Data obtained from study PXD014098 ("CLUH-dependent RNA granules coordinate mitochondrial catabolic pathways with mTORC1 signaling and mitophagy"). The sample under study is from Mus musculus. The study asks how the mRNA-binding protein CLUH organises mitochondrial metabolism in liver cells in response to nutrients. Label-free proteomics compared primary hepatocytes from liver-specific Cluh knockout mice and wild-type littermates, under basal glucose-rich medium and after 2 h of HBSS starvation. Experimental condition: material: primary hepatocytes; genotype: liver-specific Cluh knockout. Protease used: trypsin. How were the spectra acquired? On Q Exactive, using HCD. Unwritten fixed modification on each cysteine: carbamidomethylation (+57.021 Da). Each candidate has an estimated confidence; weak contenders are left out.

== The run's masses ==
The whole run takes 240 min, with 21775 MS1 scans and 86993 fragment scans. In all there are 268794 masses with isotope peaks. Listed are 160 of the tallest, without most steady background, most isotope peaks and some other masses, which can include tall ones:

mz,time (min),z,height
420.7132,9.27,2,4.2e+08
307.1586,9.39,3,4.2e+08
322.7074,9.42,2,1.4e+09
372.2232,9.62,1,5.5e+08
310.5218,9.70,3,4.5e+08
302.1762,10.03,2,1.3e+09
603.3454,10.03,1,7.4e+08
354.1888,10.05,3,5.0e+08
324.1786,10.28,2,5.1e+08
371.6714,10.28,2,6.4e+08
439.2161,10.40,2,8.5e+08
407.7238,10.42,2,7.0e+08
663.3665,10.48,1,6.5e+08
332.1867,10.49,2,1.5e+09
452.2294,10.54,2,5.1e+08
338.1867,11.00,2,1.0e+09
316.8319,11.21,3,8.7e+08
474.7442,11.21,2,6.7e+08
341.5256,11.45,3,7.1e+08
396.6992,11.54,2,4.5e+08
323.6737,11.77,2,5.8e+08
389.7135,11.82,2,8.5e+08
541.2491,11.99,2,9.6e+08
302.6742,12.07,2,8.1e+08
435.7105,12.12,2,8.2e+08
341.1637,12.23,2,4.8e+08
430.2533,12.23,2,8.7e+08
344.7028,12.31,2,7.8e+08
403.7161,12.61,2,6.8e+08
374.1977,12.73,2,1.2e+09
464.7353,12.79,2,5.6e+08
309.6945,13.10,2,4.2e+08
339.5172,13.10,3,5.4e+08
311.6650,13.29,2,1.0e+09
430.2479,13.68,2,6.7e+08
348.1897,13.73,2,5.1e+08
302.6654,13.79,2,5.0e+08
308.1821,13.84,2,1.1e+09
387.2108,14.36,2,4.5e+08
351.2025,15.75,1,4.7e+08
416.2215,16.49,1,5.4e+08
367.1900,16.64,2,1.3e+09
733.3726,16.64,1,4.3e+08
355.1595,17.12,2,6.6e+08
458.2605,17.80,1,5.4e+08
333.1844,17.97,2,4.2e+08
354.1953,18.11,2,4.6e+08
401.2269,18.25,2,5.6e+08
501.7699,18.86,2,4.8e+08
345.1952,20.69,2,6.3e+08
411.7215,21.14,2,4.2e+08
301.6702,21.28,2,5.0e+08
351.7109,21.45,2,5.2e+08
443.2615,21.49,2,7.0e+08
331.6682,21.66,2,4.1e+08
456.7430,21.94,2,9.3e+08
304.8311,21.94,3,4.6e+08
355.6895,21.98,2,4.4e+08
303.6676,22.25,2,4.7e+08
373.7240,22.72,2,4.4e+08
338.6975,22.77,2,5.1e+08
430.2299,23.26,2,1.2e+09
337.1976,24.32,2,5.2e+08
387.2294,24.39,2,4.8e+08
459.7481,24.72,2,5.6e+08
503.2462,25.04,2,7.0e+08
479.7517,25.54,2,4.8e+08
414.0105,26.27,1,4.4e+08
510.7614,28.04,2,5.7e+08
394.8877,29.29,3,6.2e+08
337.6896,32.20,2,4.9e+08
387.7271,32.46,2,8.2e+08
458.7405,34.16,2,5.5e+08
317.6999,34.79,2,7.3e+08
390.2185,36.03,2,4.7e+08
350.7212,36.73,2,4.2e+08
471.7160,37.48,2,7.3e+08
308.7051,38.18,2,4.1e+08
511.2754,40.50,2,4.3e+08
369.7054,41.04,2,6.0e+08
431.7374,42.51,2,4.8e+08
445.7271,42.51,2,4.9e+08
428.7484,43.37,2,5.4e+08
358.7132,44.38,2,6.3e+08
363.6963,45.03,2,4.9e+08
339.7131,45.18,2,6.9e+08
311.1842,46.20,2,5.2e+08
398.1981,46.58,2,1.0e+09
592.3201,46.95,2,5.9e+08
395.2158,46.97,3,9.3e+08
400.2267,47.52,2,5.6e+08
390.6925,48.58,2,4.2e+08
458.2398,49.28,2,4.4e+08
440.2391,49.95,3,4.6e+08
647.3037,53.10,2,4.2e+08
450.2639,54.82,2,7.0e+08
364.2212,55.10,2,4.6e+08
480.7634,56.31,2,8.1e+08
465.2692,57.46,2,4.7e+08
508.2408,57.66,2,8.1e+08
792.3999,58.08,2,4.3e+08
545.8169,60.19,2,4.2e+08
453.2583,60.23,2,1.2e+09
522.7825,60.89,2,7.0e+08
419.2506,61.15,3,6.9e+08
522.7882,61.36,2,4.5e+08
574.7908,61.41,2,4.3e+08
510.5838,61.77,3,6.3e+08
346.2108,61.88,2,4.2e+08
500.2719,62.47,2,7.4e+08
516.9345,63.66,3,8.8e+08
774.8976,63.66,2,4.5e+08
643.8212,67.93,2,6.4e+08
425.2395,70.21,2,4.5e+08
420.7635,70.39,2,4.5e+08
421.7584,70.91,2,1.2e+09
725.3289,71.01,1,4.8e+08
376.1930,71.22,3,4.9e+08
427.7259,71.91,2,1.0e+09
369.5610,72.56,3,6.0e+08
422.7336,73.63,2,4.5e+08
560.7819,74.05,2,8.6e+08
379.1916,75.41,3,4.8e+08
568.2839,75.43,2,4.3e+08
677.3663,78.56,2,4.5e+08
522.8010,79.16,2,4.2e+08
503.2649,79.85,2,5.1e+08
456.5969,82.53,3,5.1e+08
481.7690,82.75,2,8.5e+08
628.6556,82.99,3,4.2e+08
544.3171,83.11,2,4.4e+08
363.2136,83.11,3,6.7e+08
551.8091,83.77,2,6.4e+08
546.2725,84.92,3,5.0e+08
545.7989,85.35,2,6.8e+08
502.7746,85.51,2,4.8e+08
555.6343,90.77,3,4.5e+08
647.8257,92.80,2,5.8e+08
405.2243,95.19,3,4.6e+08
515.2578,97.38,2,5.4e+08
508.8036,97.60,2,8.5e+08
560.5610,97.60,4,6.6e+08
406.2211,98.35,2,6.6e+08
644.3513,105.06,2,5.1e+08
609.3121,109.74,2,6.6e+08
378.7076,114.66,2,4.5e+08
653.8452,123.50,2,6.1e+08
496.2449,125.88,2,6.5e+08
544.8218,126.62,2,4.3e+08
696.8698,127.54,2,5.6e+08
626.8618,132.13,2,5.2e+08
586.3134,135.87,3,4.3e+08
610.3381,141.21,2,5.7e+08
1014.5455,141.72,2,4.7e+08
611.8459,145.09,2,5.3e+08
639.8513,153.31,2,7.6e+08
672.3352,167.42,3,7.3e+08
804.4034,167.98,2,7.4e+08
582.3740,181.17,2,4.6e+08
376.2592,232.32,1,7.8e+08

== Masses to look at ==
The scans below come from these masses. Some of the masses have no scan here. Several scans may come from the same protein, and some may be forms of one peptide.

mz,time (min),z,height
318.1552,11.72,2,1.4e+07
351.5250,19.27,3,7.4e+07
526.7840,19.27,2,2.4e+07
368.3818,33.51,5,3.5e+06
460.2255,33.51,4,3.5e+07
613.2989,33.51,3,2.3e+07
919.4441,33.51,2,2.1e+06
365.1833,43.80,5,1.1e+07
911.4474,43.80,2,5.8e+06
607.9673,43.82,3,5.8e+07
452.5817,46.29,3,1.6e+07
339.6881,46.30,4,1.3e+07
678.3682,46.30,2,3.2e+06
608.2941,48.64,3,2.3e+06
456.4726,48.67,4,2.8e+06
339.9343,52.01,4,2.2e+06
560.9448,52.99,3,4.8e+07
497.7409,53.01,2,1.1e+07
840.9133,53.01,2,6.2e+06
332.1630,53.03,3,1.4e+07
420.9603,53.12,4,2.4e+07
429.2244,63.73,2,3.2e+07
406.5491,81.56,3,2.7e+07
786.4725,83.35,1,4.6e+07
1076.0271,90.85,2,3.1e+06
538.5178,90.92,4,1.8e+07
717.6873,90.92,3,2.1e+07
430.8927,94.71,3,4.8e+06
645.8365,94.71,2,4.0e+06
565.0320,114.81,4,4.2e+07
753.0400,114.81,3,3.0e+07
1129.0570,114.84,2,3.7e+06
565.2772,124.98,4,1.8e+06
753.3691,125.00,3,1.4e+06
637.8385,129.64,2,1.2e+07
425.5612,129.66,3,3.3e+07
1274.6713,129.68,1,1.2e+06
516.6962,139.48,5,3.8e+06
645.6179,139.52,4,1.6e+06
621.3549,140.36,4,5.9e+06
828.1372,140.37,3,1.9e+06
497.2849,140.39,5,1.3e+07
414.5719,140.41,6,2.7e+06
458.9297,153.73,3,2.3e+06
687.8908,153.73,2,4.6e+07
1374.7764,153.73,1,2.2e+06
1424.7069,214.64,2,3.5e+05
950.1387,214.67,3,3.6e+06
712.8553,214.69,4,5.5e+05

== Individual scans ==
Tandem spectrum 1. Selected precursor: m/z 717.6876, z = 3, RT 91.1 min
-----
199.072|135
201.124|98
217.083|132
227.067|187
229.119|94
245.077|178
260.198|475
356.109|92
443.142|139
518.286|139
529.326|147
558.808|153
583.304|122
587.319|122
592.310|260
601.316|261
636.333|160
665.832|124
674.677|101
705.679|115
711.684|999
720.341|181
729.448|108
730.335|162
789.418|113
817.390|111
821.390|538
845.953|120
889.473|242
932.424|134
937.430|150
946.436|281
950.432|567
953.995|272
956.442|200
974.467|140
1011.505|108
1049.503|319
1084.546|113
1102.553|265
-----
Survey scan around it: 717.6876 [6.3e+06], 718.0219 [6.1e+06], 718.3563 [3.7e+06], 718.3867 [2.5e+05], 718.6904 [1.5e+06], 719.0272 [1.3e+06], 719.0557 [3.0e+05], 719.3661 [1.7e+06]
Suggested sequence: EDESIRPFKVETSDEEIK
Estimated confidence: secure
Protein: Epoxide hydrolase 1 (Ephx1, Q9D379)
Matched peaks: 201.124 (internal SI) | 217.083 (a2) | 227.067 (b2-H2O) | 229.119 (internal VE) | 245.077 (b2) | 260.198 (y2) | 356.109 (b3-H2O) | 443.142 (b4-H2O) | 518.286 (y4) | 529.326 (internal RPFK) | 592.310 (b10-H2O++) | 601.316 (b10++) | 636.333 (y16+++) | 665.832 (b11++) | 674.677 (y17+++) | 711.684 (precursor-H2O+++) | 720.341 (y6) | 730.335 (b6) | 789.418 (y13++) | 817.390 (b14++) | 821.390 (y7) | 845.953 (y14++) | 889.473 (y15++) | 932.424 (y8-H2O) | 937.430 (b16-H2O++) | 946.436 (b16++) | 950.432 (y8) | 953.995 (y16++) | 956.442 (b8-H2O) | 974.467 (b8) | 1011.505 (y17++) | 1049.503 (y9) | 1084.546 (b9-H2O) | 1102.553 (b9)

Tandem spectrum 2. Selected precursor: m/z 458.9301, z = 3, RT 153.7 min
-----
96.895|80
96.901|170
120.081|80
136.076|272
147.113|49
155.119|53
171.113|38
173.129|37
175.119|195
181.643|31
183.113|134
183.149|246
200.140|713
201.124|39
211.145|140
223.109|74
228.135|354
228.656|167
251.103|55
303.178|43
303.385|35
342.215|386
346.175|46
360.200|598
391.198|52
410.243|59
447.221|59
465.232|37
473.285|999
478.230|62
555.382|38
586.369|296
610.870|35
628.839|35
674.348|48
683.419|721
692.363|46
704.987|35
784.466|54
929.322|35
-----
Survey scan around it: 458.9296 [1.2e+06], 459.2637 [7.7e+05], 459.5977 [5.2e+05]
Suggested sequence: NIYSLTPLLGQR
Estimated confidence: secure
Protein: Epoxide hydrolase 1 (Ephx1, Q9D379)
Matched peaks: 136.076 (immonium Y) | 171.113 (internal LG) | 173.129 (internal SL-CO) | 175.119 (y1) | 183.113 (internal SL-H2O) | 183.149 (internal PL-CO) | 200.140 (a2) | 201.124 (internal SL) | 211.145 (internal PL) | 223.109 (internal YS-CO) | 228.135 (b2) | 251.103 (internal YS) | 303.178 (y2) | 342.215 (y6++) | 360.200 (y3) | 391.198 (b3) | 465.232 (internal YSLT) | 473.285 (y4) | 478.230 (b4) | 586.369 (y5) | 674.348 (b6-H2O) | 683.419 (y6) | 692.363 (b6) | 784.466 (y7)

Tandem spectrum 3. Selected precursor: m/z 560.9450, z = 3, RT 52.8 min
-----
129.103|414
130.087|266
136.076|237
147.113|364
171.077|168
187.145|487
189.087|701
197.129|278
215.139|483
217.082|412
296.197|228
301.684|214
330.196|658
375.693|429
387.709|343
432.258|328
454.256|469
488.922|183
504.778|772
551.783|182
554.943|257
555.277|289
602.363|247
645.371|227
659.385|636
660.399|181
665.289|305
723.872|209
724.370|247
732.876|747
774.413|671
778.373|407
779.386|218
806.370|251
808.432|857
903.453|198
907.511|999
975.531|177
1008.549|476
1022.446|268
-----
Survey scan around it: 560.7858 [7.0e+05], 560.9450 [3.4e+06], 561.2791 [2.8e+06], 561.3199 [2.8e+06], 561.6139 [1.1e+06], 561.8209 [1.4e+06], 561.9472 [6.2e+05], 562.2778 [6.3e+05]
Suggested sequence: SEYRELEDGGLERK
Estimated confidence: secure
Protein: Epoxide hydrolase 1 (Ephx1, Q9D379)
Matched peaks: 129.103 (y1-H2O) | 130.087 (y1-NH3) | 136.076 (immonium Y) | 147.113 (y1) | 189.087 (a2) | 217.082 (b2) | 301.684 (y5++) | 330.196 (y6++) | 387.709 (y7++) | 432.258 (y3) | 488.922 (y12+++) | 554.943 (precursor-H2O+++) | 555.277 (precursor-H2O+++ isotope) | 602.363 (y5) | 659.385 (y6) | 665.289 (b5) | 723.872 (y12-H2O++) | 724.370 (y12-NH3++) | 732.876 (y12++) | 774.413 (y7) | 778.373 (b6) | 903.453 (y8) | 1022.446 (b8)

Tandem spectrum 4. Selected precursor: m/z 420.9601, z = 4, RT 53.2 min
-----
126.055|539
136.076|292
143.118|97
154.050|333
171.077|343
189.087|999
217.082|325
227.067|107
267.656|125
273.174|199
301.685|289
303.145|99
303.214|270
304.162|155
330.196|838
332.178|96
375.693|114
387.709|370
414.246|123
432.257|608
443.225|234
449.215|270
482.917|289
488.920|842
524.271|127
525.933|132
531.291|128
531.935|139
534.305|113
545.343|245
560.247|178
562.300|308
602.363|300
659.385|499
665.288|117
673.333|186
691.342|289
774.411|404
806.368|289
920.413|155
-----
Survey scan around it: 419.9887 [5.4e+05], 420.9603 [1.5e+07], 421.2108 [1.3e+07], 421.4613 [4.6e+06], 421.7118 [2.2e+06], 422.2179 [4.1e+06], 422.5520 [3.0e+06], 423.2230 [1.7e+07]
Same neutral mass as scan 3, in a different charge state and at about the same time. Recurring here: scan 3's y3, y5, y5++, y6, y6++, y7, y7++ and y12+++.
Suggested sequence: SEYRELEDGGLERK
Estimated confidence: secure
Protein: Epoxide hydrolase 1 (Ephx1, Q9D379)
Matched peaks: 136.076 (immonium Y) | 189.087 (a2) | 217.082 (b2) | 273.174 (y4++) | 301.685 (y5++) | 303.214 (y2) | 330.196 (y6++) | 387.709 (y7++) | 414.246 (y3-H2O) | 432.257 (y3) | 443.225 (y8-H2O++) | 449.215 (internal EYR) | 488.920 (y12+++) | 531.935 (y13+++) | 545.343 (y4) | 562.300 (internal YREL) | 602.363 (y5) | 659.385 (y6) | 665.288 (b5) | 774.411 (y7)

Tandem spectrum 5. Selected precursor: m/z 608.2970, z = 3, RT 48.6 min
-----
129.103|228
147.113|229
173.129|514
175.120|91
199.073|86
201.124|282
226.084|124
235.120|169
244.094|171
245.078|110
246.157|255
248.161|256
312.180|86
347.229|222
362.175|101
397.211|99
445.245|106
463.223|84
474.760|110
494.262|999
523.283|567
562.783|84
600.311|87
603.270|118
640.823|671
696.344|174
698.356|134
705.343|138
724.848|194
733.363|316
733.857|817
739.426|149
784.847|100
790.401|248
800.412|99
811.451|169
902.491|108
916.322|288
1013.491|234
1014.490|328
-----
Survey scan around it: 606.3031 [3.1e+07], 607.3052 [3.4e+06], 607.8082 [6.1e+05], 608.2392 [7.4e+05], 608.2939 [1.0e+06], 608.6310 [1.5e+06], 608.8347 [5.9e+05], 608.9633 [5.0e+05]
Suggested sequence: ENLGQ(+0.98)GVMVHRHEGMK
Estimated confidence: probable
Protein: Epoxide hydrolase 1 (Ephx1, Q9D379)
Matched peaks: 129.103 (y1-H2O) | 147.113 (y1) | 226.084 (b2-H2O) | 244.094 (b2) | 562.783 (y9++) | 640.823 (y11++) | 696.344 (y12-H2O++) | 705.343 (y12++) | 724.848 (y13-H2O++) | 733.857 (y13++) | 790.401 (y14++)

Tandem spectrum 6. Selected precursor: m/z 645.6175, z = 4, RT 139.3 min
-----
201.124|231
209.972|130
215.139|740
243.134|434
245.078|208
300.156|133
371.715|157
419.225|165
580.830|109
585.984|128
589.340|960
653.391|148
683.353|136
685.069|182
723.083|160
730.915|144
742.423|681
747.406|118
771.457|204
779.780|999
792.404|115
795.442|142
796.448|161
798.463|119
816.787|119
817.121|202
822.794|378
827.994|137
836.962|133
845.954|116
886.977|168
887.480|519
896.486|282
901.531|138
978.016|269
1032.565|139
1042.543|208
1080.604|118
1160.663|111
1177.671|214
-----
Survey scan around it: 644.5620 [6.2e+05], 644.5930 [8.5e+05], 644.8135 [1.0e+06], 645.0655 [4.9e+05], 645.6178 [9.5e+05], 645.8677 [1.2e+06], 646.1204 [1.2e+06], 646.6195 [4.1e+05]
Suggested sequence: IEGLDIHFIHVKPPQLPSGRTPK
Estimated confidence: secure
Protein: Epoxide hydrolase 1 (Ephx1, Q9D379)
Matched peaks: 215.139 (a2) | 243.134 (b2) | 300.156 (b3) | 371.715 (y7++) | 580.830 (y11-NH3++) | 589.340 (y11++) | 653.391 (y12++) | 723.083 (y19+++) | 742.423 (y7) | 771.457 (y14++) | 779.780 (y21+++) | 822.794 (y22+++) | 827.994 (y15++) | 901.531 (y16++) | 1177.671 (y11)

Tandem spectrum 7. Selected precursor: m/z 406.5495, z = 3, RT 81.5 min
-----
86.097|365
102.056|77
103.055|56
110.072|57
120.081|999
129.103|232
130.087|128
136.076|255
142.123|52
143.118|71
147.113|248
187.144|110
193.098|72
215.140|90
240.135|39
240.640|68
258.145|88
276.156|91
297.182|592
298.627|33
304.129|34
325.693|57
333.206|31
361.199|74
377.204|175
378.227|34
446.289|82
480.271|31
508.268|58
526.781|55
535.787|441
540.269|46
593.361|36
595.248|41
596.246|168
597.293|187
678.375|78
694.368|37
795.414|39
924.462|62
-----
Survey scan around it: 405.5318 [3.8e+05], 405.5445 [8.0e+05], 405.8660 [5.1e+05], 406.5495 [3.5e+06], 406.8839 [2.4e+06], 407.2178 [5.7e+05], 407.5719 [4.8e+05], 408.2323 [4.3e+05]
Suggested sequence: FGRFLGYTEK
Estimated confidence: secure
Protein: Epoxide hydrolase 1 (Ephx1, Q9D379)
Matched peaks: 86.097 (immonium L/I) | 102.056 (immonium E) | 120.081 (immonium F) | 129.103 (y1-H2O) | 130.087 (y1-NH3) | 136.076 (immonium Y) | 147.113 (y1) | 258.145 (y2-H2O) | 276.156 (y2) | 333.206 (a3) | 361.199 (b3) | 377.204 (y3) | 480.271 (a4) | 508.268 (b4) | 526.781 (y9-H2O++) | 535.787 (y9++) | 540.269 (y4) | 597.293 (y5) | 678.375 (b6)

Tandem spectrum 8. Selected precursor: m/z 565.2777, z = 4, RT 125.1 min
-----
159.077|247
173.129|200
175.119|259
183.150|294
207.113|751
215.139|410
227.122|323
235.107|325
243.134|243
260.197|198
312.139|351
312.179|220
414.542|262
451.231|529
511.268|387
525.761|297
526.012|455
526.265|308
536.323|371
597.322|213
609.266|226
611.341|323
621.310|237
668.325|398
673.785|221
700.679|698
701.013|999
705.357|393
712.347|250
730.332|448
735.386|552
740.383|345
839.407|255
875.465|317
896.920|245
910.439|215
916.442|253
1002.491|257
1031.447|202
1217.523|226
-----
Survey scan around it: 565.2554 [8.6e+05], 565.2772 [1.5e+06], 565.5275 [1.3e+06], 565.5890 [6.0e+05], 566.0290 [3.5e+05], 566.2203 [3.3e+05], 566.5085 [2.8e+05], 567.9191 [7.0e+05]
Suggested sequence: ASPPLEGSRFHYGFN(+0.98)SSYLK
Estimated confidence: probable
Protein: Epoxide hydrolase 1 (Ephx1, Q9D379)
Matched peaks: 159.077 (b2) | 260.197 (y2) | 525.761 (y18++++) | 526.012 (y18++++ isotope) | 526.265 (y18++++ 2nd isotope) | 597.322 (y5) | 668.325 (y17+++) | 700.679 (y18+++) | 701.013 (y18+++ isotope) | 712.347 (y6) | 896.920 (y15++) | 916.442 (y8)

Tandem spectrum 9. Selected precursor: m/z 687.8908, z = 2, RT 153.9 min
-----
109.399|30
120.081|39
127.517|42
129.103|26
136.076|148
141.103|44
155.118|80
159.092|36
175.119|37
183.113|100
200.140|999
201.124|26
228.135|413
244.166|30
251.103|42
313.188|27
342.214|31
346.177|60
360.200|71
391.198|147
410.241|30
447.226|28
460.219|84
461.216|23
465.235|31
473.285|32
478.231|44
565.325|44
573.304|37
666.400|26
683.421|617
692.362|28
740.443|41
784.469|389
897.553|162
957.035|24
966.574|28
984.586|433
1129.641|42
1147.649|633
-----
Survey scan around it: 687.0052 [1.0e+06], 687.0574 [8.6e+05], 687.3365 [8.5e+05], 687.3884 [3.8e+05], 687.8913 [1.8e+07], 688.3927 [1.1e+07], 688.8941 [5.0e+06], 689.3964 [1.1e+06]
The same neutral mass as scan 2, at another charge and at about the same time. Recurring here: that scan's b4, b6, y1, y3, y4, y6, y6++ and y7.
Suggested sequence: NIYSLTPLLGQR
Estimated confidence: secure
Protein: Epoxide hydrolase 1 (Ephx1, Q9D379)
Matched peaks: 136.076 (immonium Y) | 175.119 (y1) | 183.113 (internal SL-H2O) | 200.140 (a2) | 201.124 (internal SL) | 228.135 (b2) | 251.103 (internal YS) | 342.214 (y6++) | 360.200 (y3) | 391.198 (b3) | 460.219 (b4-H2O) | 465.235 (internal YSLT) | 473.285 (y4) | 478.231 (b4) | 565.325 (y10-H2O++) | 573.304 (b5-H2O) | 666.400 (y6-NH3) | 683.421 (y6) | 692.362 (b6) | 784.469 (y7) | 897.553 (y8) | 966.574 (y9-H2O) | 984.586 (y9) | 1129.641 (y10-H2O) | 1147.649 (y10)

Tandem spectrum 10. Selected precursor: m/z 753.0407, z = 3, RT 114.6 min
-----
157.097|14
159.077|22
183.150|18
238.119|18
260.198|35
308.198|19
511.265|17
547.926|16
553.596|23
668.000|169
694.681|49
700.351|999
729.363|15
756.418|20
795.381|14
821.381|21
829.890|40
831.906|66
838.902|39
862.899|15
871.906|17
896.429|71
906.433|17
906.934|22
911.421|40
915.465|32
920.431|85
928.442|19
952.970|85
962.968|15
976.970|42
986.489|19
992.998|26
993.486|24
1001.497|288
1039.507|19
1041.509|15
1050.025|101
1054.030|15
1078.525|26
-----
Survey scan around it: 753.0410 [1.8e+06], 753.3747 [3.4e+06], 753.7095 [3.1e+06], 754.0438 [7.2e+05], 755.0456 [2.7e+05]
Relative to scan 8, the neutral mass is about 0.98 Da lighter. Recurring here: scan 8's b2 and y2. Shifted by that mass, divided by the ion's charge: that scan's y8 to 915.465, y15++ to 896.429, y17+++ to 668.000, y18+++ to 700.351.
Suggested sequence: ASPPLEGSRFHYGFNSSYLK
Estimated confidence: probable
Protein: Epoxide hydrolase 1 (Ephx1, Q9D379)
Matched peaks: 159.077 (b2) | 238.119 (b3-H2O) | 260.198 (y2) | 308.198 (internal PPL) | 668.000 (y17+++) | 700.351 (y18+++) | 729.363 (y19+++) | 831.906 (y14++) | 896.429 (y15++) | 915.465 (y8) | 952.970 (y16++) | 1001.497 (y17++) | 1041.509 (y18-NH3++) | 1050.025 (y18++) | 1078.525 (y9)

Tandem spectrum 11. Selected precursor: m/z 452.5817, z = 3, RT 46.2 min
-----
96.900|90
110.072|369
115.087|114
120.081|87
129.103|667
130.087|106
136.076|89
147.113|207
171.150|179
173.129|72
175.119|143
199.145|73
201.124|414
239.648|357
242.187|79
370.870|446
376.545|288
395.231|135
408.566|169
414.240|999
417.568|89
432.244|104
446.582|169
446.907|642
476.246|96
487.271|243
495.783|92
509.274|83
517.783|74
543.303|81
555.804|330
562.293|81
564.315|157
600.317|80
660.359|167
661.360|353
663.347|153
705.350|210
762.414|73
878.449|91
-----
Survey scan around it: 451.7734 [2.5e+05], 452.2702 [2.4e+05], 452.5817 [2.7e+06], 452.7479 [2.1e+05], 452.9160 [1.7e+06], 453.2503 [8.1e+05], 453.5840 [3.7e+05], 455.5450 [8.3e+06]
Suggested sequence: DLHQRIDRFR
Estimated confidence: secure
Protein: Epoxide hydrolase 1 (Ephx1, Q9D379)
Matched peaks: 110.072 (immonium H) | 120.081 (immonium F) | 175.119 (y1) | 201.124 (a2) | 239.648 (y3++) | 376.545 (y8+++) | 414.240 (y9+++) | 446.582 (precursor-H2O+++) | 446.907 (precursor-NH3+++) | 487.271 (y7-NH3++) | 495.783 (y7++) | 517.783 (b8++) | 555.804 (y8-NH3++) | 564.315 (y8++) | 878.449 (b7)

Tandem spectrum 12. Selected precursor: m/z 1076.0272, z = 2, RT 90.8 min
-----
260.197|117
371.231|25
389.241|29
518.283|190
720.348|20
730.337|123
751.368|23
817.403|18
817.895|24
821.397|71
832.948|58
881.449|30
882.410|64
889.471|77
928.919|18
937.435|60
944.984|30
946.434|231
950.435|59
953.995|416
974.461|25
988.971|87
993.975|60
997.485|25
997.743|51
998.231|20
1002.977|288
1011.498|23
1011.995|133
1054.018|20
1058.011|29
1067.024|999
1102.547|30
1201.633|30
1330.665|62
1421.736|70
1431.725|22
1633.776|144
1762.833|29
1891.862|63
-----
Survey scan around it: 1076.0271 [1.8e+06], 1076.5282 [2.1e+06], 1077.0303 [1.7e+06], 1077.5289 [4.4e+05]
Same neutral mass as scan 1, in a different charge state and at about the same time. Recurring here: scan 1's y2, y4, y6, y7, y8, y15++, y16++ and y17++.
Suggested sequence: EDESIRPFKVETSDEEIK
Estimated confidence: secure
Protein: Epoxide hydrolase 1 (Ephx1, Q9D379)
Matched peaks: 260.197 (y2) | 371.231 (y3-H2O) | 389.241 (y3) | 518.283 (y4) | 720.348 (y6) | 730.337 (b6) | 751.368 (b13-NH3++) | 817.403 (b14++) | 821.397 (y7) | 889.471 (y15++) | 937.435 (b16-H2O++) | 944.984 (y16-H2O++) | 946.434 (b16++) | 950.435 (y8) | 953.995 (y16++) | 974.461 (b8) | 993.975 (b17-H2O++) | 1002.977 (b17++) | 1011.498 (y17++) | 1067.024 (precursor-H2O++) | 1102.547 (b9) | 1201.633 (b10) | 1330.665 (b11) | 1421.736 (y12) | 1431.725 (b12) | 1633.776 (b14) | 1762.833 (b15) | 1891.862 (b16)

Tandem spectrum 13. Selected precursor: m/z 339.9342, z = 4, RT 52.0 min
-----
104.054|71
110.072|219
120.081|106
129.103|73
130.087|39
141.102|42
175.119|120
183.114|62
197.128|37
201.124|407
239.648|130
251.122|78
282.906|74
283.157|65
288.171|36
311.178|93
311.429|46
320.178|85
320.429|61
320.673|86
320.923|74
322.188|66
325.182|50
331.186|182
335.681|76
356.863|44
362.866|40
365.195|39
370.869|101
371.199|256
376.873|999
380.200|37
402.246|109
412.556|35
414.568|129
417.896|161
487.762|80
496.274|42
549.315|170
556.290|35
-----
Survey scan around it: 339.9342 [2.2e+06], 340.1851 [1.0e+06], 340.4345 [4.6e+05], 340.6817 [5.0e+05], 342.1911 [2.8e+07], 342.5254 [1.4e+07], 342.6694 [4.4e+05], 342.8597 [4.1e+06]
Relative to scan 11, the neutral mass is about 0.98 Da heavier. Shared peaks include scan 11's y1 and y3++. Shifted by that mass, divided by the ion's charge: scan 11's y7++ to 496.274, y8+++ to 376.873, y9+++ to 414.568.
Suggested sequence: DLHQ(+0.98)RIDRFR
Estimated confidence: probable
Protein: Epoxide hydrolase 1 (Ephx1, Q9D379)
Matched peaks: 110.072 (immonium H) | 120.081 (immonium F) | 175.119 (y1) | 201.124 (a2) | 239.648 (y3++) | 282.906 (y8++++) | 283.157 (y8++++ isotope) | 288.171 (y6+++) | 311.178 (y9++++) | 311.429 (y9++++ isotope) | 322.188 (y2) | 331.186 (y7+++) | 335.681 (precursor-NH3++++) | 376.873 (y8+++) | 414.568 (y9+++) | 487.762 (y7-NH3++) | 496.274 (y7++) | 556.290 (y8-NH3++)

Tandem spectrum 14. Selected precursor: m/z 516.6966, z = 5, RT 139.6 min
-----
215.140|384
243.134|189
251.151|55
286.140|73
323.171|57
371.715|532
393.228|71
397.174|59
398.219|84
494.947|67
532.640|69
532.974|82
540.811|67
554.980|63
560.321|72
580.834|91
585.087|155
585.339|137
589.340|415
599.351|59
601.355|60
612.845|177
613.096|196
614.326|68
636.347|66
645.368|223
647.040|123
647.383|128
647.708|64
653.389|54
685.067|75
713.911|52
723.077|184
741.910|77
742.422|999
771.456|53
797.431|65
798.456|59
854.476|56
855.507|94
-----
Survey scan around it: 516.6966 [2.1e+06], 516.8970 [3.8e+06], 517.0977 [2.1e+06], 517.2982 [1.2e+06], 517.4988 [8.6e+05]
Same neutral mass as scan 6, in a different charge state and at about the same time. Shared peaks include that scan's b2, y7, y7++, y11++, y12++, y14++ and y19+++.
Suggested sequence: IEGLDIHFIHVKPPQLPSGRTPK
Estimated confidence: secure
Protein: Epoxide hydrolase 1 (Ephx1, Q9D379)
Matched peaks: 215.140 (a2) | 243.134 (b2) | 251.151 (internal IH) | 286.140 (internal GLD) | 323.171 (internal PPQ) | 371.715 (y7++) | 393.228 (y11+++) | 398.219 (internal IHF) | 532.974 (b14+++) | 540.811 (y10++) | 589.340 (y11++) | 601.355 (y16+++) | 645.368 (y6) | 647.040 (y17+++) | 653.389 (y12++) | 723.077 (y19+++) | 741.910 (b13-NH3++) | 742.422 (y7) | 771.456 (y14++) | 855.507 (y8)

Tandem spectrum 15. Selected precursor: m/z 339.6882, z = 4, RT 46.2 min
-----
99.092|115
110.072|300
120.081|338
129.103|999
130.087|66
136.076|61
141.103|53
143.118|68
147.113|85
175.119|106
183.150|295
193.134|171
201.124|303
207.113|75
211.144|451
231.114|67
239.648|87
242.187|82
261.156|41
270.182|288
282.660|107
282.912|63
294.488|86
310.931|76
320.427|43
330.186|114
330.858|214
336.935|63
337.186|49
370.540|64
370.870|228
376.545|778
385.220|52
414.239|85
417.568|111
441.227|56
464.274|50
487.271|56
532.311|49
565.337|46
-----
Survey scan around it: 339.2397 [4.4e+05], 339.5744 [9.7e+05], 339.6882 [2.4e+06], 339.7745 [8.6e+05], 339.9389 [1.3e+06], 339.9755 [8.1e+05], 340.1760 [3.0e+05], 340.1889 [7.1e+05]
Same neutral mass as scan 11, at another charge and at about the same time. Shared peaks include scan 11's y1, y3++, y8+++ and y9+++.
Suggested sequence: DLHQRIDRFR
Estimated confidence: secure
Protein: Epoxide hydrolase 1 (Ephx1, Q9D379)
Matched peaks: 110.072 (immonium H) | 120.081 (immonium F) | 175.119 (y1) | 201.124 (a2) | 239.648 (y3++) | 282.660 (y8++++) | 282.912 (y8++++ isotope) | 310.931 (y9++++) | 330.858 (y7+++) | 376.545 (y8+++) | 385.220 (internal RID) | 414.239 (y9+++) | 487.271 (y7-NH3++)

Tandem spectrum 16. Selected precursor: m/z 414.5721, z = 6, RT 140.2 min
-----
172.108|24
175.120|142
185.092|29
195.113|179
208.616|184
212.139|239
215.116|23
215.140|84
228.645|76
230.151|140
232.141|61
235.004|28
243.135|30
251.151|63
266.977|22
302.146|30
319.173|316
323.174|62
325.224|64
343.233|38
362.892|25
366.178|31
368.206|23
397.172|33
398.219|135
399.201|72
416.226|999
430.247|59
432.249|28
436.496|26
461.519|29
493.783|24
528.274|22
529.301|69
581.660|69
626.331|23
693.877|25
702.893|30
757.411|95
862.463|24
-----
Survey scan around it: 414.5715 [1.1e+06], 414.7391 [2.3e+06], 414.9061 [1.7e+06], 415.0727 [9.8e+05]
Suggested sequence: TKIEGLDIHFIHVKPPQLPSGR
Estimated confidence: probable
Protein: Epoxide hydrolase 1 (Ephx1, Q9D379)
Matched peaks: 175.120 (y1) | 185.092 (internal PS) | 195.113 (internal PP) | 208.616 (y4++) | 212.139 (b2-H2O) | 215.116 (y2-NH3) | 215.140 (internal IE-CO) | 230.151 (b2) | 232.141 (y2) | 243.135 (internal IE) | 251.151 (internal IH) | 302.146 (y3-NH3) | 319.173 (y3) | 323.174 (internal PPQ) | 325.224 (b3-H2O) | 343.233 (b3) | 366.178 (internal DIH) | 398.219 (y4-H2O) | 399.201 (y4-NH3) | 416.226 (y4) | 529.301 (b5) | 693.877 (b12-H2O++) | 702.893 (b12++) | 757.411 (b7)

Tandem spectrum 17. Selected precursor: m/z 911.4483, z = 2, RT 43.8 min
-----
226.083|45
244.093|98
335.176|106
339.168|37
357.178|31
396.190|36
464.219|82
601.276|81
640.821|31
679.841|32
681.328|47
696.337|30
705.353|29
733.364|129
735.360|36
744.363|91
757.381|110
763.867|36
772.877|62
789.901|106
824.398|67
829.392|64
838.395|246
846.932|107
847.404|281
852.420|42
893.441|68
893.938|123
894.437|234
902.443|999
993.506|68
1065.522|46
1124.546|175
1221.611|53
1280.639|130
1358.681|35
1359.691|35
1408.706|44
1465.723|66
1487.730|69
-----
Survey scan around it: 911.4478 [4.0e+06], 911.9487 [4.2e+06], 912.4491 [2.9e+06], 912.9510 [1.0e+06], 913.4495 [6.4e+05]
Relative to scan 5, the neutral mass is about 0.99 Da lighter. Shared peaks include scan 5's b2 and y11++. Shifted by that mass, divided by the ion's charge: scan 5's y13++ to 733.364, y14++ to 789.901.
Suggested sequence: ENLGQGVMVHRHEGMK
Estimated confidence: secure
Protein: Epoxide hydrolase 1 (Ephx1, Q9D379)
Matched peaks: 226.083 (b2-H2O) | 244.093 (b2) | 335.176 (y3) | 339.168 (b3-H2O) | 357.178 (b3) | 396.190 (b4-H2O) | 464.219 (y4) | 601.276 (y5) | 640.821 (y11++) | 679.841 (b12++) | 681.328 (b7-NH3) | 696.337 (y12-NH3++) | 733.364 (y13++) | 735.360 (b13-H2O++) | 744.363 (b13++) | 757.381 (y6) | 763.867 (b14-H2O++) | 772.877 (b14++) | 789.901 (y14++) | 829.392 (b8) | 838.395 (b15++) | 846.932 (y15++) | 894.437 (y7) | 902.443 (precursor-H2O++) | 993.506 (y8) | 1065.522 (b10) | 1124.546 (y9) | 1221.611 (b11) | 1280.639 (y11) | 1358.681 (b12) | 1359.691 (b12 isotope) | 1408.706 (y12) | 1465.723 (y13) | 1487.730 (b13)

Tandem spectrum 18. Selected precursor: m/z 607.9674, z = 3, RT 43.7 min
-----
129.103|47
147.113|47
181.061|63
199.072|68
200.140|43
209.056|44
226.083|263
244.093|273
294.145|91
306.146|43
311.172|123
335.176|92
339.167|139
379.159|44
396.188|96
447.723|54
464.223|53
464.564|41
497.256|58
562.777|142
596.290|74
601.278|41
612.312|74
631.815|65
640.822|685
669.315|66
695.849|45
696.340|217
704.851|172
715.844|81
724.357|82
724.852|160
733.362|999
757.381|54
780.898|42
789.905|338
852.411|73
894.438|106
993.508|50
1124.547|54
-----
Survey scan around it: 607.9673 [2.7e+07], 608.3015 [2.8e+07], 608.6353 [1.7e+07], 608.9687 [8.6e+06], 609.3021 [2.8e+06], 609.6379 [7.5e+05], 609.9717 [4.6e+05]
Same neutral mass as scan 17, in a different charge state and at about the same time. Shared peaks include that scan's y5, y6, y7, y8, y9, y11++, y13++ and y14++.
Suggested sequence: ENLGQGVMVHRHEGMK
Estimated confidence: secure
Protein: Epoxide hydrolase 1 (Ephx1, Q9D379)
Matched peaks: 129.103 (y1-H2O) | 147.113 (y1) | 226.083 (b2-H2O) | 244.093 (b2) | 335.176 (y3) | 339.167 (b3-H2O) | 396.188 (b4-H2O) | 447.723 (y7++) | 464.223 (y4) | 497.256 (y8++) | 562.777 (y9++) | 601.278 (y5) | 612.312 (y10++) | 631.815 (y11-H2O++) | 640.822 (y11++) | 695.849 (y12-H2O++) | 696.340 (y12-NH3++) | 704.851 (y12++) | 724.357 (y13-H2O++) | 724.852 (y13-NH3++) | 733.362 (y13++) | 757.381 (y6) | 780.898 (y14-H2O++) | 789.905 (y14++) | 894.438 (y7) | 993.508 (y8) | 1124.547 (y9)

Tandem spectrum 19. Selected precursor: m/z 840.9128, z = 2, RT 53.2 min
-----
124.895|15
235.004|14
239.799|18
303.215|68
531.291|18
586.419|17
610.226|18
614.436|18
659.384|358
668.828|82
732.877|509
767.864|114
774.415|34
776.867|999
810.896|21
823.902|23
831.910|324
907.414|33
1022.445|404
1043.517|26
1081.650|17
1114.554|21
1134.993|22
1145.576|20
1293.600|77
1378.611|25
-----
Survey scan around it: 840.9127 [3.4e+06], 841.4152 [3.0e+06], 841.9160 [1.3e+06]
The same neutral mass as scan 4, at another charge and at about the same time. Recurring here: scan 4's y2, y6 and y7.
Suggested sequence: SEYRELEDGGLERK
Estimated confidence: probable
Protein: Epoxide hydrolase 1 (Ephx1, Q9D379)
Matched peaks: 303.215 (y2) | 659.384 (y6) | 732.877 (y12++) | 767.864 (b13++) | 774.415 (y7) | 831.910 (precursor-H2O++) | 907.414 (b7) | 1022.445 (b8) | 1145.576 (y10) | 1378.611 (b12)

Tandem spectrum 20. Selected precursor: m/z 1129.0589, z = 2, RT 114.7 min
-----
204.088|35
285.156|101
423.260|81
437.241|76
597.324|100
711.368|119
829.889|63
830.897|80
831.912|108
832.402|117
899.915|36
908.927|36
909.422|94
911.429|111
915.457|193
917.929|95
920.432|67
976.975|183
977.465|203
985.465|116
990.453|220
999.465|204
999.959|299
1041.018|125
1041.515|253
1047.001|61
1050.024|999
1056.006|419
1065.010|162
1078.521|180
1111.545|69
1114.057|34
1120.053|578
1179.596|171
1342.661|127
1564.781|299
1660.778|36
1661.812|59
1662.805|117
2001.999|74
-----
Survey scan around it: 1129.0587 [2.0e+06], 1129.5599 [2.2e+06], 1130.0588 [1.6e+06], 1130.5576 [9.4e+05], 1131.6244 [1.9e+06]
Same neutral mass as scan 10, at another charge and at about the same time. Shared peaks include that scan's y8, y9, y14++ and y18++.
Suggested sequence: ASPPLEGSRFHYGFNSSYLK
Estimated confidence: secure
Protein: Epoxide hydrolase 1 (Ephx1, Q9D379)
Matched peaks: 423.260 (y3) | 437.241 (internal PPLE) | 597.324 (y5) | 711.368 (y6) | 830.897 (b15++) | 831.912 (y14++) | 908.927 (b17-H2O++) | 909.422 (b17-NH3++) | 915.457 (y8) | 917.929 (b17++) | 990.453 (b18-H2O++) | 999.465 (b18++) | 999.959 (b18++ isotope) | 1041.018 (y18-H2O++) | 1041.515 (y18-NH3++) | 1047.001 (b19-H2O++) | 1050.024 (y18++) | 1056.006 (b19++) | 1078.521 (y9) | 1120.053 (precursor-H2O++) | 1179.596 (b11) | 1342.661 (b12) | 1660.778 (b15) | 1662.805 (y14) | 2001.999 (y17)

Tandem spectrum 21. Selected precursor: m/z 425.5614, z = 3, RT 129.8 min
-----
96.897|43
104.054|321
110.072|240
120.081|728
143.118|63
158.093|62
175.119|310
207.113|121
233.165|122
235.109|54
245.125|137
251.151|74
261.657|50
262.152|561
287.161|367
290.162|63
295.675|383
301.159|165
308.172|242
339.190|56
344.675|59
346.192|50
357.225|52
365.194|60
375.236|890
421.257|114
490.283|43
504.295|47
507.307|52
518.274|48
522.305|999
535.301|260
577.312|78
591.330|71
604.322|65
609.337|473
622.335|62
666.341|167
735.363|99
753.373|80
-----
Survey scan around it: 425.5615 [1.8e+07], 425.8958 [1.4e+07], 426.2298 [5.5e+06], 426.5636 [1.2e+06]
Suggested sequence: GLHLNMSFISR
Estimated confidence: secure
Protein: Epoxide hydrolase 1 (Ephx1, Q9D379)
Matched peaks: 104.054 (immonium M) | 110.072 (immonium H) | 120.081 (immonium F) | 143.118 (a2) | 158.093 (y1-NH3) | 175.119 (y1) | 207.113 (internal SF-CO) | 235.109 (internal SF) | 245.125 (y2-NH3) | 251.151 (internal LH) | 261.657 (y4++) | 262.152 (y2) | 290.162 (b3-H2O) | 308.172 (b3) | 357.225 (y3-H2O) | 365.194 (internal HLN) | 375.236 (y3) | 421.257 (b4) | 504.295 (y4-H2O) | 507.307 (a5) | 518.274 (b5-NH3) | 522.305 (y4) | 535.301 (b5) | 591.330 (y5-H2O) | 609.337 (y5) | 666.341 (b6) | 735.363 (b7-H2O) | 753.373 (b7)

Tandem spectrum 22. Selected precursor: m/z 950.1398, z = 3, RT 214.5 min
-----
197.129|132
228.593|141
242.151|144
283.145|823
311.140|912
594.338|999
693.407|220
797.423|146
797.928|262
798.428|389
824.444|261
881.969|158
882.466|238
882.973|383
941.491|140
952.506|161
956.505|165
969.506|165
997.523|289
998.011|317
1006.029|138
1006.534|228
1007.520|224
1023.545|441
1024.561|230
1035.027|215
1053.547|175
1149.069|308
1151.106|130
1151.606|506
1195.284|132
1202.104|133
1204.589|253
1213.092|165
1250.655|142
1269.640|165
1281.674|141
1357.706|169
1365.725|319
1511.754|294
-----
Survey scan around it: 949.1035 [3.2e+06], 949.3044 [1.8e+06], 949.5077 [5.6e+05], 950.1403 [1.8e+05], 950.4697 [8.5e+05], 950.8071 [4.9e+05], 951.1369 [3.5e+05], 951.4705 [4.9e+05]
Suggested sequence: FYIQGGDWGSLICTNIAQMVPNHVK
Estimated confidence: probable
Protein: Epoxide hydrolase 1 (Ephx1, Q9D379)
Matched peaks: 197.129 (internal VP) | 242.151 (internal IQ) | 283.145 (a2) | 311.140 (b2) | 594.338 (y5) | 693.407 (y6) | 824.444 (y7) | 941.491 (y17++) | 952.506 (y8) | 1023.545 (y9) | 1149.069 (y21++) | 1204.589 (y22-NH3++) | 1213.092 (y22++) | 1269.640 (y23++) | 1511.754 (y13)

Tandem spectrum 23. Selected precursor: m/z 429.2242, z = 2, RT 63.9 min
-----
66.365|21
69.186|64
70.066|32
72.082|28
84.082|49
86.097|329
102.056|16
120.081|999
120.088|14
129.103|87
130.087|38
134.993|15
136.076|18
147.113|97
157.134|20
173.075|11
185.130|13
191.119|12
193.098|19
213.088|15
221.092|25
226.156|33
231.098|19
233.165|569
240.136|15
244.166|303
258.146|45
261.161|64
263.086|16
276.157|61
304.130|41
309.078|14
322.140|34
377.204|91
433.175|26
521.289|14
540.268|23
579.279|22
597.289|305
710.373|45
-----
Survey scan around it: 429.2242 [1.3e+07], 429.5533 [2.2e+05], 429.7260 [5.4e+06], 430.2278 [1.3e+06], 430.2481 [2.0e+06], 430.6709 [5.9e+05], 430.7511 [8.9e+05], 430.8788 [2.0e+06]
Against scan 7, this peptide measures about 360.19 Da lighter. Recurring here: that scan's y1, y2, y3, y4 and y5.
Suggested sequence: FLGYTEK
Estimated confidence: secure
Protein: Epoxide hydrolase 1 (Ephx1, Q9D379)
Matched peaks: 84.082 (immonium K-NH3) | 86.097 (immonium L/I) | 102.056 (immonium E) | 120.081 (immonium F) | 129.103 (y1-H2O) | 130.087 (y1-NH3) | 136.076 (immonium Y) | 147.113 (y1) | 193.098 (internal GY-CO) | 213.088 (internal TE-H2O) | 221.092 (internal GY) | 231.098 (internal TE) | 233.165 (a2) | 258.146 (y2-H2O) | 261.161 (b2) | 276.157 (y2) | 304.130 (internal GYT-H2O) | 322.140 (internal GYT) | 377.204 (y3) | 540.268 (y4) | 579.279 (y5-H2O) | 597.289 (y5) | 710.373 (y6)

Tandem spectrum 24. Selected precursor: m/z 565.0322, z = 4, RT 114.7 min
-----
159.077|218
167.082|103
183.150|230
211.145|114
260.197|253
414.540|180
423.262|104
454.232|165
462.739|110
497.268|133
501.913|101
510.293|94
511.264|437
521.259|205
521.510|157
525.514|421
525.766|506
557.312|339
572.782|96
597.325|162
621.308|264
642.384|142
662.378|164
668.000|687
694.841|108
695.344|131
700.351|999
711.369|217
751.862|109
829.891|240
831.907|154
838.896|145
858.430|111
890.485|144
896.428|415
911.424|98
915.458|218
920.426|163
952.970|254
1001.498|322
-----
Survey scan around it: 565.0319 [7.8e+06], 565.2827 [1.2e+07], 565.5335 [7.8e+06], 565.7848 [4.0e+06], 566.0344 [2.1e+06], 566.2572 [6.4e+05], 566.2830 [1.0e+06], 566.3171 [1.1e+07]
The same neutral mass as scan 10, at another charge and at about the same time. Shared peaks include that scan's b2, y2, y8, y14++, y15++, y16++, y17++ and y17+++.
Suggested sequence: ASPPLEGSRFHYGFNSSYLK
Estimated confidence: secure
Protein: Epoxide hydrolase 1 (Ephx1, Q9D379)
Matched peaks: 159.077 (b2) | 183.150 (internal PL-CO) | 211.145 (internal PL) | 260.197 (y2) | 423.262 (y3) | 510.293 (y4) | 525.514 (y18++++) | 525.766 (y18++++ isotope) | 597.325 (y5) | 668.000 (y17+++) | 711.369 (y6) | 831.907 (y14++) | 858.430 (y7) | 896.428 (y15++) | 915.458 (y8) | 952.970 (y16++) | 1001.498 (y17++)

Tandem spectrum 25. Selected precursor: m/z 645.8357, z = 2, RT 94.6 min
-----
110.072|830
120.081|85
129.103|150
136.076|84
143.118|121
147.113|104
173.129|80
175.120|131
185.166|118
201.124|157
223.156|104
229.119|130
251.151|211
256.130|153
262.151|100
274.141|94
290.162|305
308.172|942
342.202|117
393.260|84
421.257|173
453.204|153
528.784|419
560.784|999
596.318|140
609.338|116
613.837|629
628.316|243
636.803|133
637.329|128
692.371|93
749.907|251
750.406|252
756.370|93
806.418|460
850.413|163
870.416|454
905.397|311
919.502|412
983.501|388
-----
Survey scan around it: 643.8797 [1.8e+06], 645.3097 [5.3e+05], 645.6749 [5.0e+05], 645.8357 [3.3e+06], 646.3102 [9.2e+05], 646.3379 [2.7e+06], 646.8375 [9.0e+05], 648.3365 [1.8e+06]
Compared with scan 21, this peptide measures about 15.99 Da heavier. Shared peaks include that scan's b3, b4, y1, y2 and y5.
Suggested sequence: GLHLNM(+15.99)SFISR
Estimated confidence: secure
Protein: Epoxide hydrolase 1 (Ephx1, Q9D379)
Matched peaks: 110.072 (immonium H) | 120.081 (immonium F) | 143.118 (a2) | 173.129 (internal IS-CO) | 175.120 (y1) | 201.124 (internal IS) | 223.156 (internal LH-CO) | 251.151 (internal LH) | 262.151 (y2) | 290.162 (b3-H2O) | 308.172 (b3) | 393.260 (a4) | 421.257 (b4) | 528.784 (y9-CH4SO++) | 560.784 (y9++) | 609.338 (y5) | 613.837 (precursor-CH4SO++) | 637.329 (precursor-NH3++) | 692.371 (y6-CH4SO) | 756.370 (y6) | 806.418 (y7-CH4SO) | 870.416 (y7) | 919.502 (y8-CH4SO) | 983.501 (y8)

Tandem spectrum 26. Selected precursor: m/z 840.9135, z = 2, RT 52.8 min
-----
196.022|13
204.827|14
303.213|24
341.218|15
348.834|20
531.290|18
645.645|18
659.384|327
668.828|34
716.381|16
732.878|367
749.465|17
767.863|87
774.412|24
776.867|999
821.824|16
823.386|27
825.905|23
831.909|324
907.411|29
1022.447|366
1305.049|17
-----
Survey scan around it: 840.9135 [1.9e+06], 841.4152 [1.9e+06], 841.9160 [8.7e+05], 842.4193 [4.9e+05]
The same neutral mass as scan 3, at another charge and at about the same time. Shared peaks include scan 3's b8, y6, y7 and y12++.
Suggested sequence: SEYRELEDGGLERK
Estimated confidence: probable
Protein: Epoxide hydrolase 1 (Ephx1, Q9D379)
Matched peaks: 303.213 (y2) | 659.384 (y6) | 732.878 (y12++) | 767.863 (b13++) | 774.412 (y7) | 831.909 (precursor-H2O++) | 907.411 (b7) | 1022.447 (b8)

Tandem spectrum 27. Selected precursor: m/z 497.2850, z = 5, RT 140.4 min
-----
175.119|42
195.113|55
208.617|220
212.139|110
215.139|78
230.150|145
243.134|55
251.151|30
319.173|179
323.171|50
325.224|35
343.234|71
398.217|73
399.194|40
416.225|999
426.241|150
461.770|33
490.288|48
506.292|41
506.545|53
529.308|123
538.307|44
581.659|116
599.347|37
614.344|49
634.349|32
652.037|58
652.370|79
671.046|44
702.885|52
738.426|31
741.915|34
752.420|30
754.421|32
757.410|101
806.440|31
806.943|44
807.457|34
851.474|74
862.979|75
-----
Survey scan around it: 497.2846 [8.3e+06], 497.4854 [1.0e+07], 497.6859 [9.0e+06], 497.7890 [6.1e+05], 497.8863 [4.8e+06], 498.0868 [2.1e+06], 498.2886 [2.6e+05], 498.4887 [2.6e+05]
Same neutral mass as scan 16, in a different charge state and at about the same time. The peaks in common include that scan's b2, b3, b7, b12++, y1, y3, y4 and y4++.
Suggested sequence: TKIEGLDIHFIHVKPPQLPSGR
Estimated confidence: secure
Protein: Epoxide hydrolase 1 (Ephx1, Q9D379)
Matched peaks: 175.119 (y1) | 195.113 (internal PP) | 208.617 (y4++) | 212.139 (b2-H2O) | 215.139 (internal IE-CO) | 230.150 (b2) | 243.134 (internal IE) | 251.151 (internal IH) | 319.173 (y3) | 323.171 (internal PPQ) | 325.224 (b3-H2O) | 343.234 (b3) | 398.217 (y4-H2O) | 416.225 (y4) | 426.241 (y8++) | 490.288 (y9++) | 538.307 (y14+++) | 599.347 (y11-H2O++) | 614.344 (y16+++) | 652.037 (b17+++) | 652.370 (b17+++ isotope) | 671.046 (y18+++) | 702.885 (b12++) | 738.426 (y13++) | 752.420 (b13++) | 754.421 (y7) | 757.410 (b7) | 807.457 (b14-H2O++) | 851.474 (y8)

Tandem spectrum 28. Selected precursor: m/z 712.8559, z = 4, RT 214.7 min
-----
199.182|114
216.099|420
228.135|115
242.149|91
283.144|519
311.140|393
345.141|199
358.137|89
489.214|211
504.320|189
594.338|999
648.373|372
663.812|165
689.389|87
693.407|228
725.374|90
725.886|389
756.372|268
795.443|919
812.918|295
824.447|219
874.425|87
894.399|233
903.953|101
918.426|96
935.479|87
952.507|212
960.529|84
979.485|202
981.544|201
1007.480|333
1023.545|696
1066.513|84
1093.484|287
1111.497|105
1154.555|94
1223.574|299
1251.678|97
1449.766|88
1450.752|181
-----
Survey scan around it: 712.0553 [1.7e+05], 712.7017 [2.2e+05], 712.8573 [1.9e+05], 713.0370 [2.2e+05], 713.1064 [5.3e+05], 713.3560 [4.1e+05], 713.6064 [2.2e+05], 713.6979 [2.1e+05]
Same neutral mass as scan 22, in a different charge state and at about the same time. The peaks in common include that scan's b2, y5, y6, y7, y8 and y9.
Suggested sequence: FYIQGGDWGSLICTNIAQMVPNHVK
Estimated confidence: probable
Protein: Epoxide hydrolase 1 (Ephx1, Q9D379)
Matched peaks: 216.099 (internal TN) | 228.135 (internal NI) | 242.149 (internal IQ) | 283.144 (a2) | 311.140 (b2) | 358.137 (internal QGGD) | 489.214 (internal ICTN) | 594.338 (y5) | 693.407 (y6) | 756.372 (y13++) | 812.918 (y14++) | 824.447 (y7) | 935.479 (y8-NH3) | 952.507 (y8) | 1023.545 (y9) | 1093.484 (b10-H2O) | 1111.497 (b10)

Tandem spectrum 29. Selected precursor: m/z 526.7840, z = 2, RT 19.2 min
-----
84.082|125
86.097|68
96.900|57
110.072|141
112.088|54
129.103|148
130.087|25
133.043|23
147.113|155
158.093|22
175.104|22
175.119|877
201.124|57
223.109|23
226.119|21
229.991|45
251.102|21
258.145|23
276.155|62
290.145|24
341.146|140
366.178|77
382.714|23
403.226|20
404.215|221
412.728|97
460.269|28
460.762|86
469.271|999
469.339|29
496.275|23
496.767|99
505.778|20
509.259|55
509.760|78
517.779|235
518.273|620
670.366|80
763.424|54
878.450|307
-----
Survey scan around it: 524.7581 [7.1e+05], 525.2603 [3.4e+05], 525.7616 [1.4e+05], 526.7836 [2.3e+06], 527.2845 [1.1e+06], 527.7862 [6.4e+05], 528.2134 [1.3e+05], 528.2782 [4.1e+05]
Against scan 11, the neutral mass is about 303.17 Da lighter. Shared peaks include that scan's b7 and y1. Moved by the same mass, divided by the ion's charge: scan 11's y8++ to 412.728 (y6++ here).
Suggested sequence: DLHQRIDR
Estimated confidence: probable
Protein: Epoxide hydrolase 1 (Ephx1, Q9D379)
Matched peaks: 86.097 (immonium L/I) | 110.072 (immonium H) | 112.088 (immonium R-NH3) | 158.093 (y1-NH3) | 175.119 (y1) | 201.124 (a2) | 290.145 (y2) | 366.178 (b3) | 403.226 (y3) | 404.215 (y6-NH3++) | 412.728 (y6++) | 460.269 (y7-H2O++) | 460.762 (y7-NH3++) | 469.271 (y7++) | 517.779 (precursor-H2O++) | 518.273 (precursor-NH3++) | 670.366 (y5-NH3) | 763.424 (b6) | 878.450 (b7)

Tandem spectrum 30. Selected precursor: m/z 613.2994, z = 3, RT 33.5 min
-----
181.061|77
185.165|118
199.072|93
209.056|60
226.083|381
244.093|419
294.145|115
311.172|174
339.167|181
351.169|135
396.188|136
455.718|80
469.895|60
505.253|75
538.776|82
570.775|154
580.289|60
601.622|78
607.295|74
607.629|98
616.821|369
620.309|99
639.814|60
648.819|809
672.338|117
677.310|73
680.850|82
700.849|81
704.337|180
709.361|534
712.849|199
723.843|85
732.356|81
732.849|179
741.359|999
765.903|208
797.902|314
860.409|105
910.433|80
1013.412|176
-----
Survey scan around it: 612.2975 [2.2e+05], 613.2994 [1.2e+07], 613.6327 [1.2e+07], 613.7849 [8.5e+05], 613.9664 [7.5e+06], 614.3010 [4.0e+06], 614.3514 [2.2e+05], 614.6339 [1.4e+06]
Compared with scan 17, this peptide measures about 15.99 Da heavier. The peaks in common include that scan's b2. Shifted by that mass, divided by the ion's charge: that scan's y3 to 351.169, y7 to 910.433, y11++ to 648.819, y13++ to 741.359, y14++ to 797.902.
Suggested sequence: ENLGQGVMVHRHEGM(+15.99)K
Estimated confidence: secure
Protein: Epoxide hydrolase 1 (Ephx1, Q9D379)
Matched peaks: 226.083 (b2-H2O) | 244.093 (b2) | 294.145 (y2) | 339.167 (b3-H2O) | 351.169 (y3) | 396.188 (b4-H2O) | 455.718 (y7++) | 505.253 (y8++) | 538.776 (y9-CH4SO++) | 570.775 (y9++) | 607.295 (precursor-H2O+++) | 607.629 (precursor-NH3+++) | 616.821 (y11-CH4SO++) | 620.309 (y10++) | 639.814 (y11-H2O++) | 648.819 (y11++) | 680.850 (y12-CH4SO++) | 704.337 (y12-NH3++) | 709.361 (y13-CH4SO++) | 712.849 (y12++) | 732.356 (y13-H2O++) | 732.849 (y13-NH3++) | 741.359 (y13++) | 765.903 (y14-CH4SO++) | 797.902 (y14++) | 910.433 (y7)

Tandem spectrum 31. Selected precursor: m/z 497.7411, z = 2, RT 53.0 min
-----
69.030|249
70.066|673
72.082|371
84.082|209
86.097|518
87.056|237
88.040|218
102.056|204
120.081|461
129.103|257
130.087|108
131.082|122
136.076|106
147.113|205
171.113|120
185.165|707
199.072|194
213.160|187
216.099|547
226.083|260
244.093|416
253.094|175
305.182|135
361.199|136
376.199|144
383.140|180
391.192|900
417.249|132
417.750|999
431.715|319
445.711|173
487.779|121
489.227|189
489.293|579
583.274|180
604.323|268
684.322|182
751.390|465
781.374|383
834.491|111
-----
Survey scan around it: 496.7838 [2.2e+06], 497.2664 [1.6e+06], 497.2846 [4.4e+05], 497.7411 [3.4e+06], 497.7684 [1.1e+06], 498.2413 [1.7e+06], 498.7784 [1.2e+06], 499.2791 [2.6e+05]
Suggested sequence: NEFDWRK
Estimated confidence: secure
Protein: Epoxide hydrolase 1 (Ephx1, Q9D379)
Matched peaks: 84.082 (immonium K-NH3) | 87.056 (a1) | 88.040 (immonium D) | 102.056 (immonium E) | 120.081 (immonium F) | 129.103 (y1-H2O) | 130.087 (y1-NH3) | 147.113 (y1) | 216.099 (a2) | 226.083 (b2-H2O) | 244.093 (b2) | 376.199 (y5++) | 431.715 (y6-H2O++) | 489.227 (precursor-NH3++) | 489.293 (y3) | 604.323 (y4) | 751.390 (y5)

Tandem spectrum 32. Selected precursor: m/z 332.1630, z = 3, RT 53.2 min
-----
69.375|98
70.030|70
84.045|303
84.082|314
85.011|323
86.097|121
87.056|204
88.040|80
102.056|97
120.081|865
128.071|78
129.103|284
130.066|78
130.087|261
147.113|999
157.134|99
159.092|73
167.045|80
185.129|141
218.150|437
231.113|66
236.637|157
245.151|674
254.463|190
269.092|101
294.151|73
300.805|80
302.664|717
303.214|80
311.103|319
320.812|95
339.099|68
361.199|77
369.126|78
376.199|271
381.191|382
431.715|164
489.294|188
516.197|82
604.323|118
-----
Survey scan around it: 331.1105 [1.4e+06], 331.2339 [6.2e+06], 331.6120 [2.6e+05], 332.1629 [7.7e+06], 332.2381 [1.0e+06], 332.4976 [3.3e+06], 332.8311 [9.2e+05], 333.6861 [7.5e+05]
The same neutral mass as scan 31, in a different charge state and at about the same time. Recurring here: that scan's y1, y3, y4 and y5++.
Suggested sequence: NEFDWRK
Estimated confidence: secure
Protein: Epoxide hydrolase 1 (Ephx1, Q9D379)
Matched peaks: 84.045 (immonium E-H2O) | 84.082 (immonium K-NH3) | 87.056 (a1) | 88.040 (immonium D) | 102.056 (immonium E) | 120.081 (immonium F) | 129.103 (y1-H2O) | 130.087 (y1-NH3) | 147.113 (y1) | 159.092 (immonium W) | 236.637 (y3-NH3++) | 245.151 (y3++) | 294.151 (y4-NH3++) | 302.664 (y4++) | 303.214 (y2) | 376.199 (y5++) | 431.715 (y6-H2O++) | 489.294 (y3) | 604.323 (y4)

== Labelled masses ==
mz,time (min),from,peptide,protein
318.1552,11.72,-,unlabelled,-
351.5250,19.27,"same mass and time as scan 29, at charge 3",DLHQRIDR,Ephx1
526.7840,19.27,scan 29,DLHQRIDR,Ephx1
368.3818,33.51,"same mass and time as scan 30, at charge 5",ENLGQGVMVHRHEGM(+15.99)K,Ephx1
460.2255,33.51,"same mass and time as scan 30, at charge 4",ENLGQGVMVHRHEGM(+15.99)K,Ephx1
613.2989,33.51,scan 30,ENLGQGVMVHRHEGM(+15.99)K,Ephx1
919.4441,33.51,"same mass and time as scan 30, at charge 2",ENLGQGVMVHRHEGM(+15.99)K,Ephx1
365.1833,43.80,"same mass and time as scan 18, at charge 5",ENLGQGVMVHRHEGMK,Ephx1
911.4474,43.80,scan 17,ENLGQGVMVHRHEGMK,Ephx1
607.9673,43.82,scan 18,ENLGQGVMVHRHEGMK,Ephx1
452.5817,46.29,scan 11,DLHQRIDRFR,Ephx1
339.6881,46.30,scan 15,DLHQRIDRFR,Ephx1
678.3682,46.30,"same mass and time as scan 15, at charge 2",DLHQRIDRFR,Ephx1
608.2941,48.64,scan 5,ENLGQ(+0.98)GVMVHRHEGMK,Ephx1
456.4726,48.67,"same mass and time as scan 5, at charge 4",ENLGQ(+0.98)GVMVHRHEGMK,Ephx1
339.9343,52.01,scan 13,DLHQ(+0.98)RIDRFR,Ephx1
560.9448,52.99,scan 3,SEYRELEDGGLERK,Ephx1
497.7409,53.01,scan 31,NEFDWRK,Ephx1
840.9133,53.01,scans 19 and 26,SEYRELEDGGLERK,Ephx1
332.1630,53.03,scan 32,NEFDWRK,Ephx1
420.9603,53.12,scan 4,SEYRELEDGGLERK,Ephx1
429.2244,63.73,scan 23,FLGYTEK,Ephx1
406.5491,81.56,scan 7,FGRFLGYTEK,Ephx1
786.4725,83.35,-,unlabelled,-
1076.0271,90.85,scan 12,EDESIRPFKVETSDEEIK,Ephx1
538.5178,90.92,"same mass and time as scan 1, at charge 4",EDESIRPFKVETSDEEIK,Ephx1
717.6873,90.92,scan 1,EDESIRPFKVETSDEEIK,Ephx1
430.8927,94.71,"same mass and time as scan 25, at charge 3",GLHLNM(+15.99)SFISR,Ephx1
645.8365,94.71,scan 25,GLHLNM(+15.99)SFISR,Ephx1
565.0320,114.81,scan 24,ASPPLEGSRFHYGFNSSYLK,Ephx1
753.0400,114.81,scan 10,ASPPLEGSRFHYGFNSSYLK,Ephx1
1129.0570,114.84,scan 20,ASPPLEGSRFHYGFNSSYLK,Ephx1
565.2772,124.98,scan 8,ASPPLEGSRFHYGFN(+0.98)SSYLK,Ephx1
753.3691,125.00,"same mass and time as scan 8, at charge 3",ASPPLEGSRFHYGFN(+0.98)SSYLK,Ephx1
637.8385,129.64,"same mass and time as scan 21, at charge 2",GLHLNMSFISR,Ephx1
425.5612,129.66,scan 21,GLHLNMSFISR,Ephx1
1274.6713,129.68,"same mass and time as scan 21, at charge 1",GLHLNMSFISR,Ephx1
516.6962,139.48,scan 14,IEGLDIHFIHVKPPQLPSGRTPK,Ephx1
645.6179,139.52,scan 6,IEGLDIHFIHVKPPQLPSGRTPK,Ephx1
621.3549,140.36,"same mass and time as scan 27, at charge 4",TKIEGLDIHFIHVKPPQLPSGR,Ephx1
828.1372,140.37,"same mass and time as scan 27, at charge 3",TKIEGLDIHFIHVKPPQLPSGR,Ephx1
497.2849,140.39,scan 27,TKIEGLDIHFIHVKPPQLPSGR,Ephx1
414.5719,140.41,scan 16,TKIEGLDIHFIHVKPPQLPSGR,Ephx1
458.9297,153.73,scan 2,NIYSLTPLLGQR,Ephx1
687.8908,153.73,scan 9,NIYSLTPLLGQR,Ephx1
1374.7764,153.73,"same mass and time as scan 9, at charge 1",NIYSLTPLLGQR,Ephx1
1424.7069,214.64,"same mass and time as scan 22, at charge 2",FYIQGGDWGSLICTNIAQMVPNHVK,Ephx1
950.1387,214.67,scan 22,FYIQGGDWGSLICTNIAQMVPNHVK,Ephx1
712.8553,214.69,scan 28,FYIQGGDWGSLICTNIAQMVPNHVK,Ephx1

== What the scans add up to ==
- Scans 1, 2, 3, 4, 5, 6, 7, 8, 9, 10, 11, 12, 13, 14, 15, 16, 17, 18, 19, 20, 21, 22, 23, 24, 25, 26, 27, 28, 29, 30, 31 and 32: 14 peptides of Epoxide hydrolase 1 (Ephx1, Q9D379). These scans cover residues 44-91, 99-105, 118-142, 220-277, 335-348 and 376-391 of its 455 residues.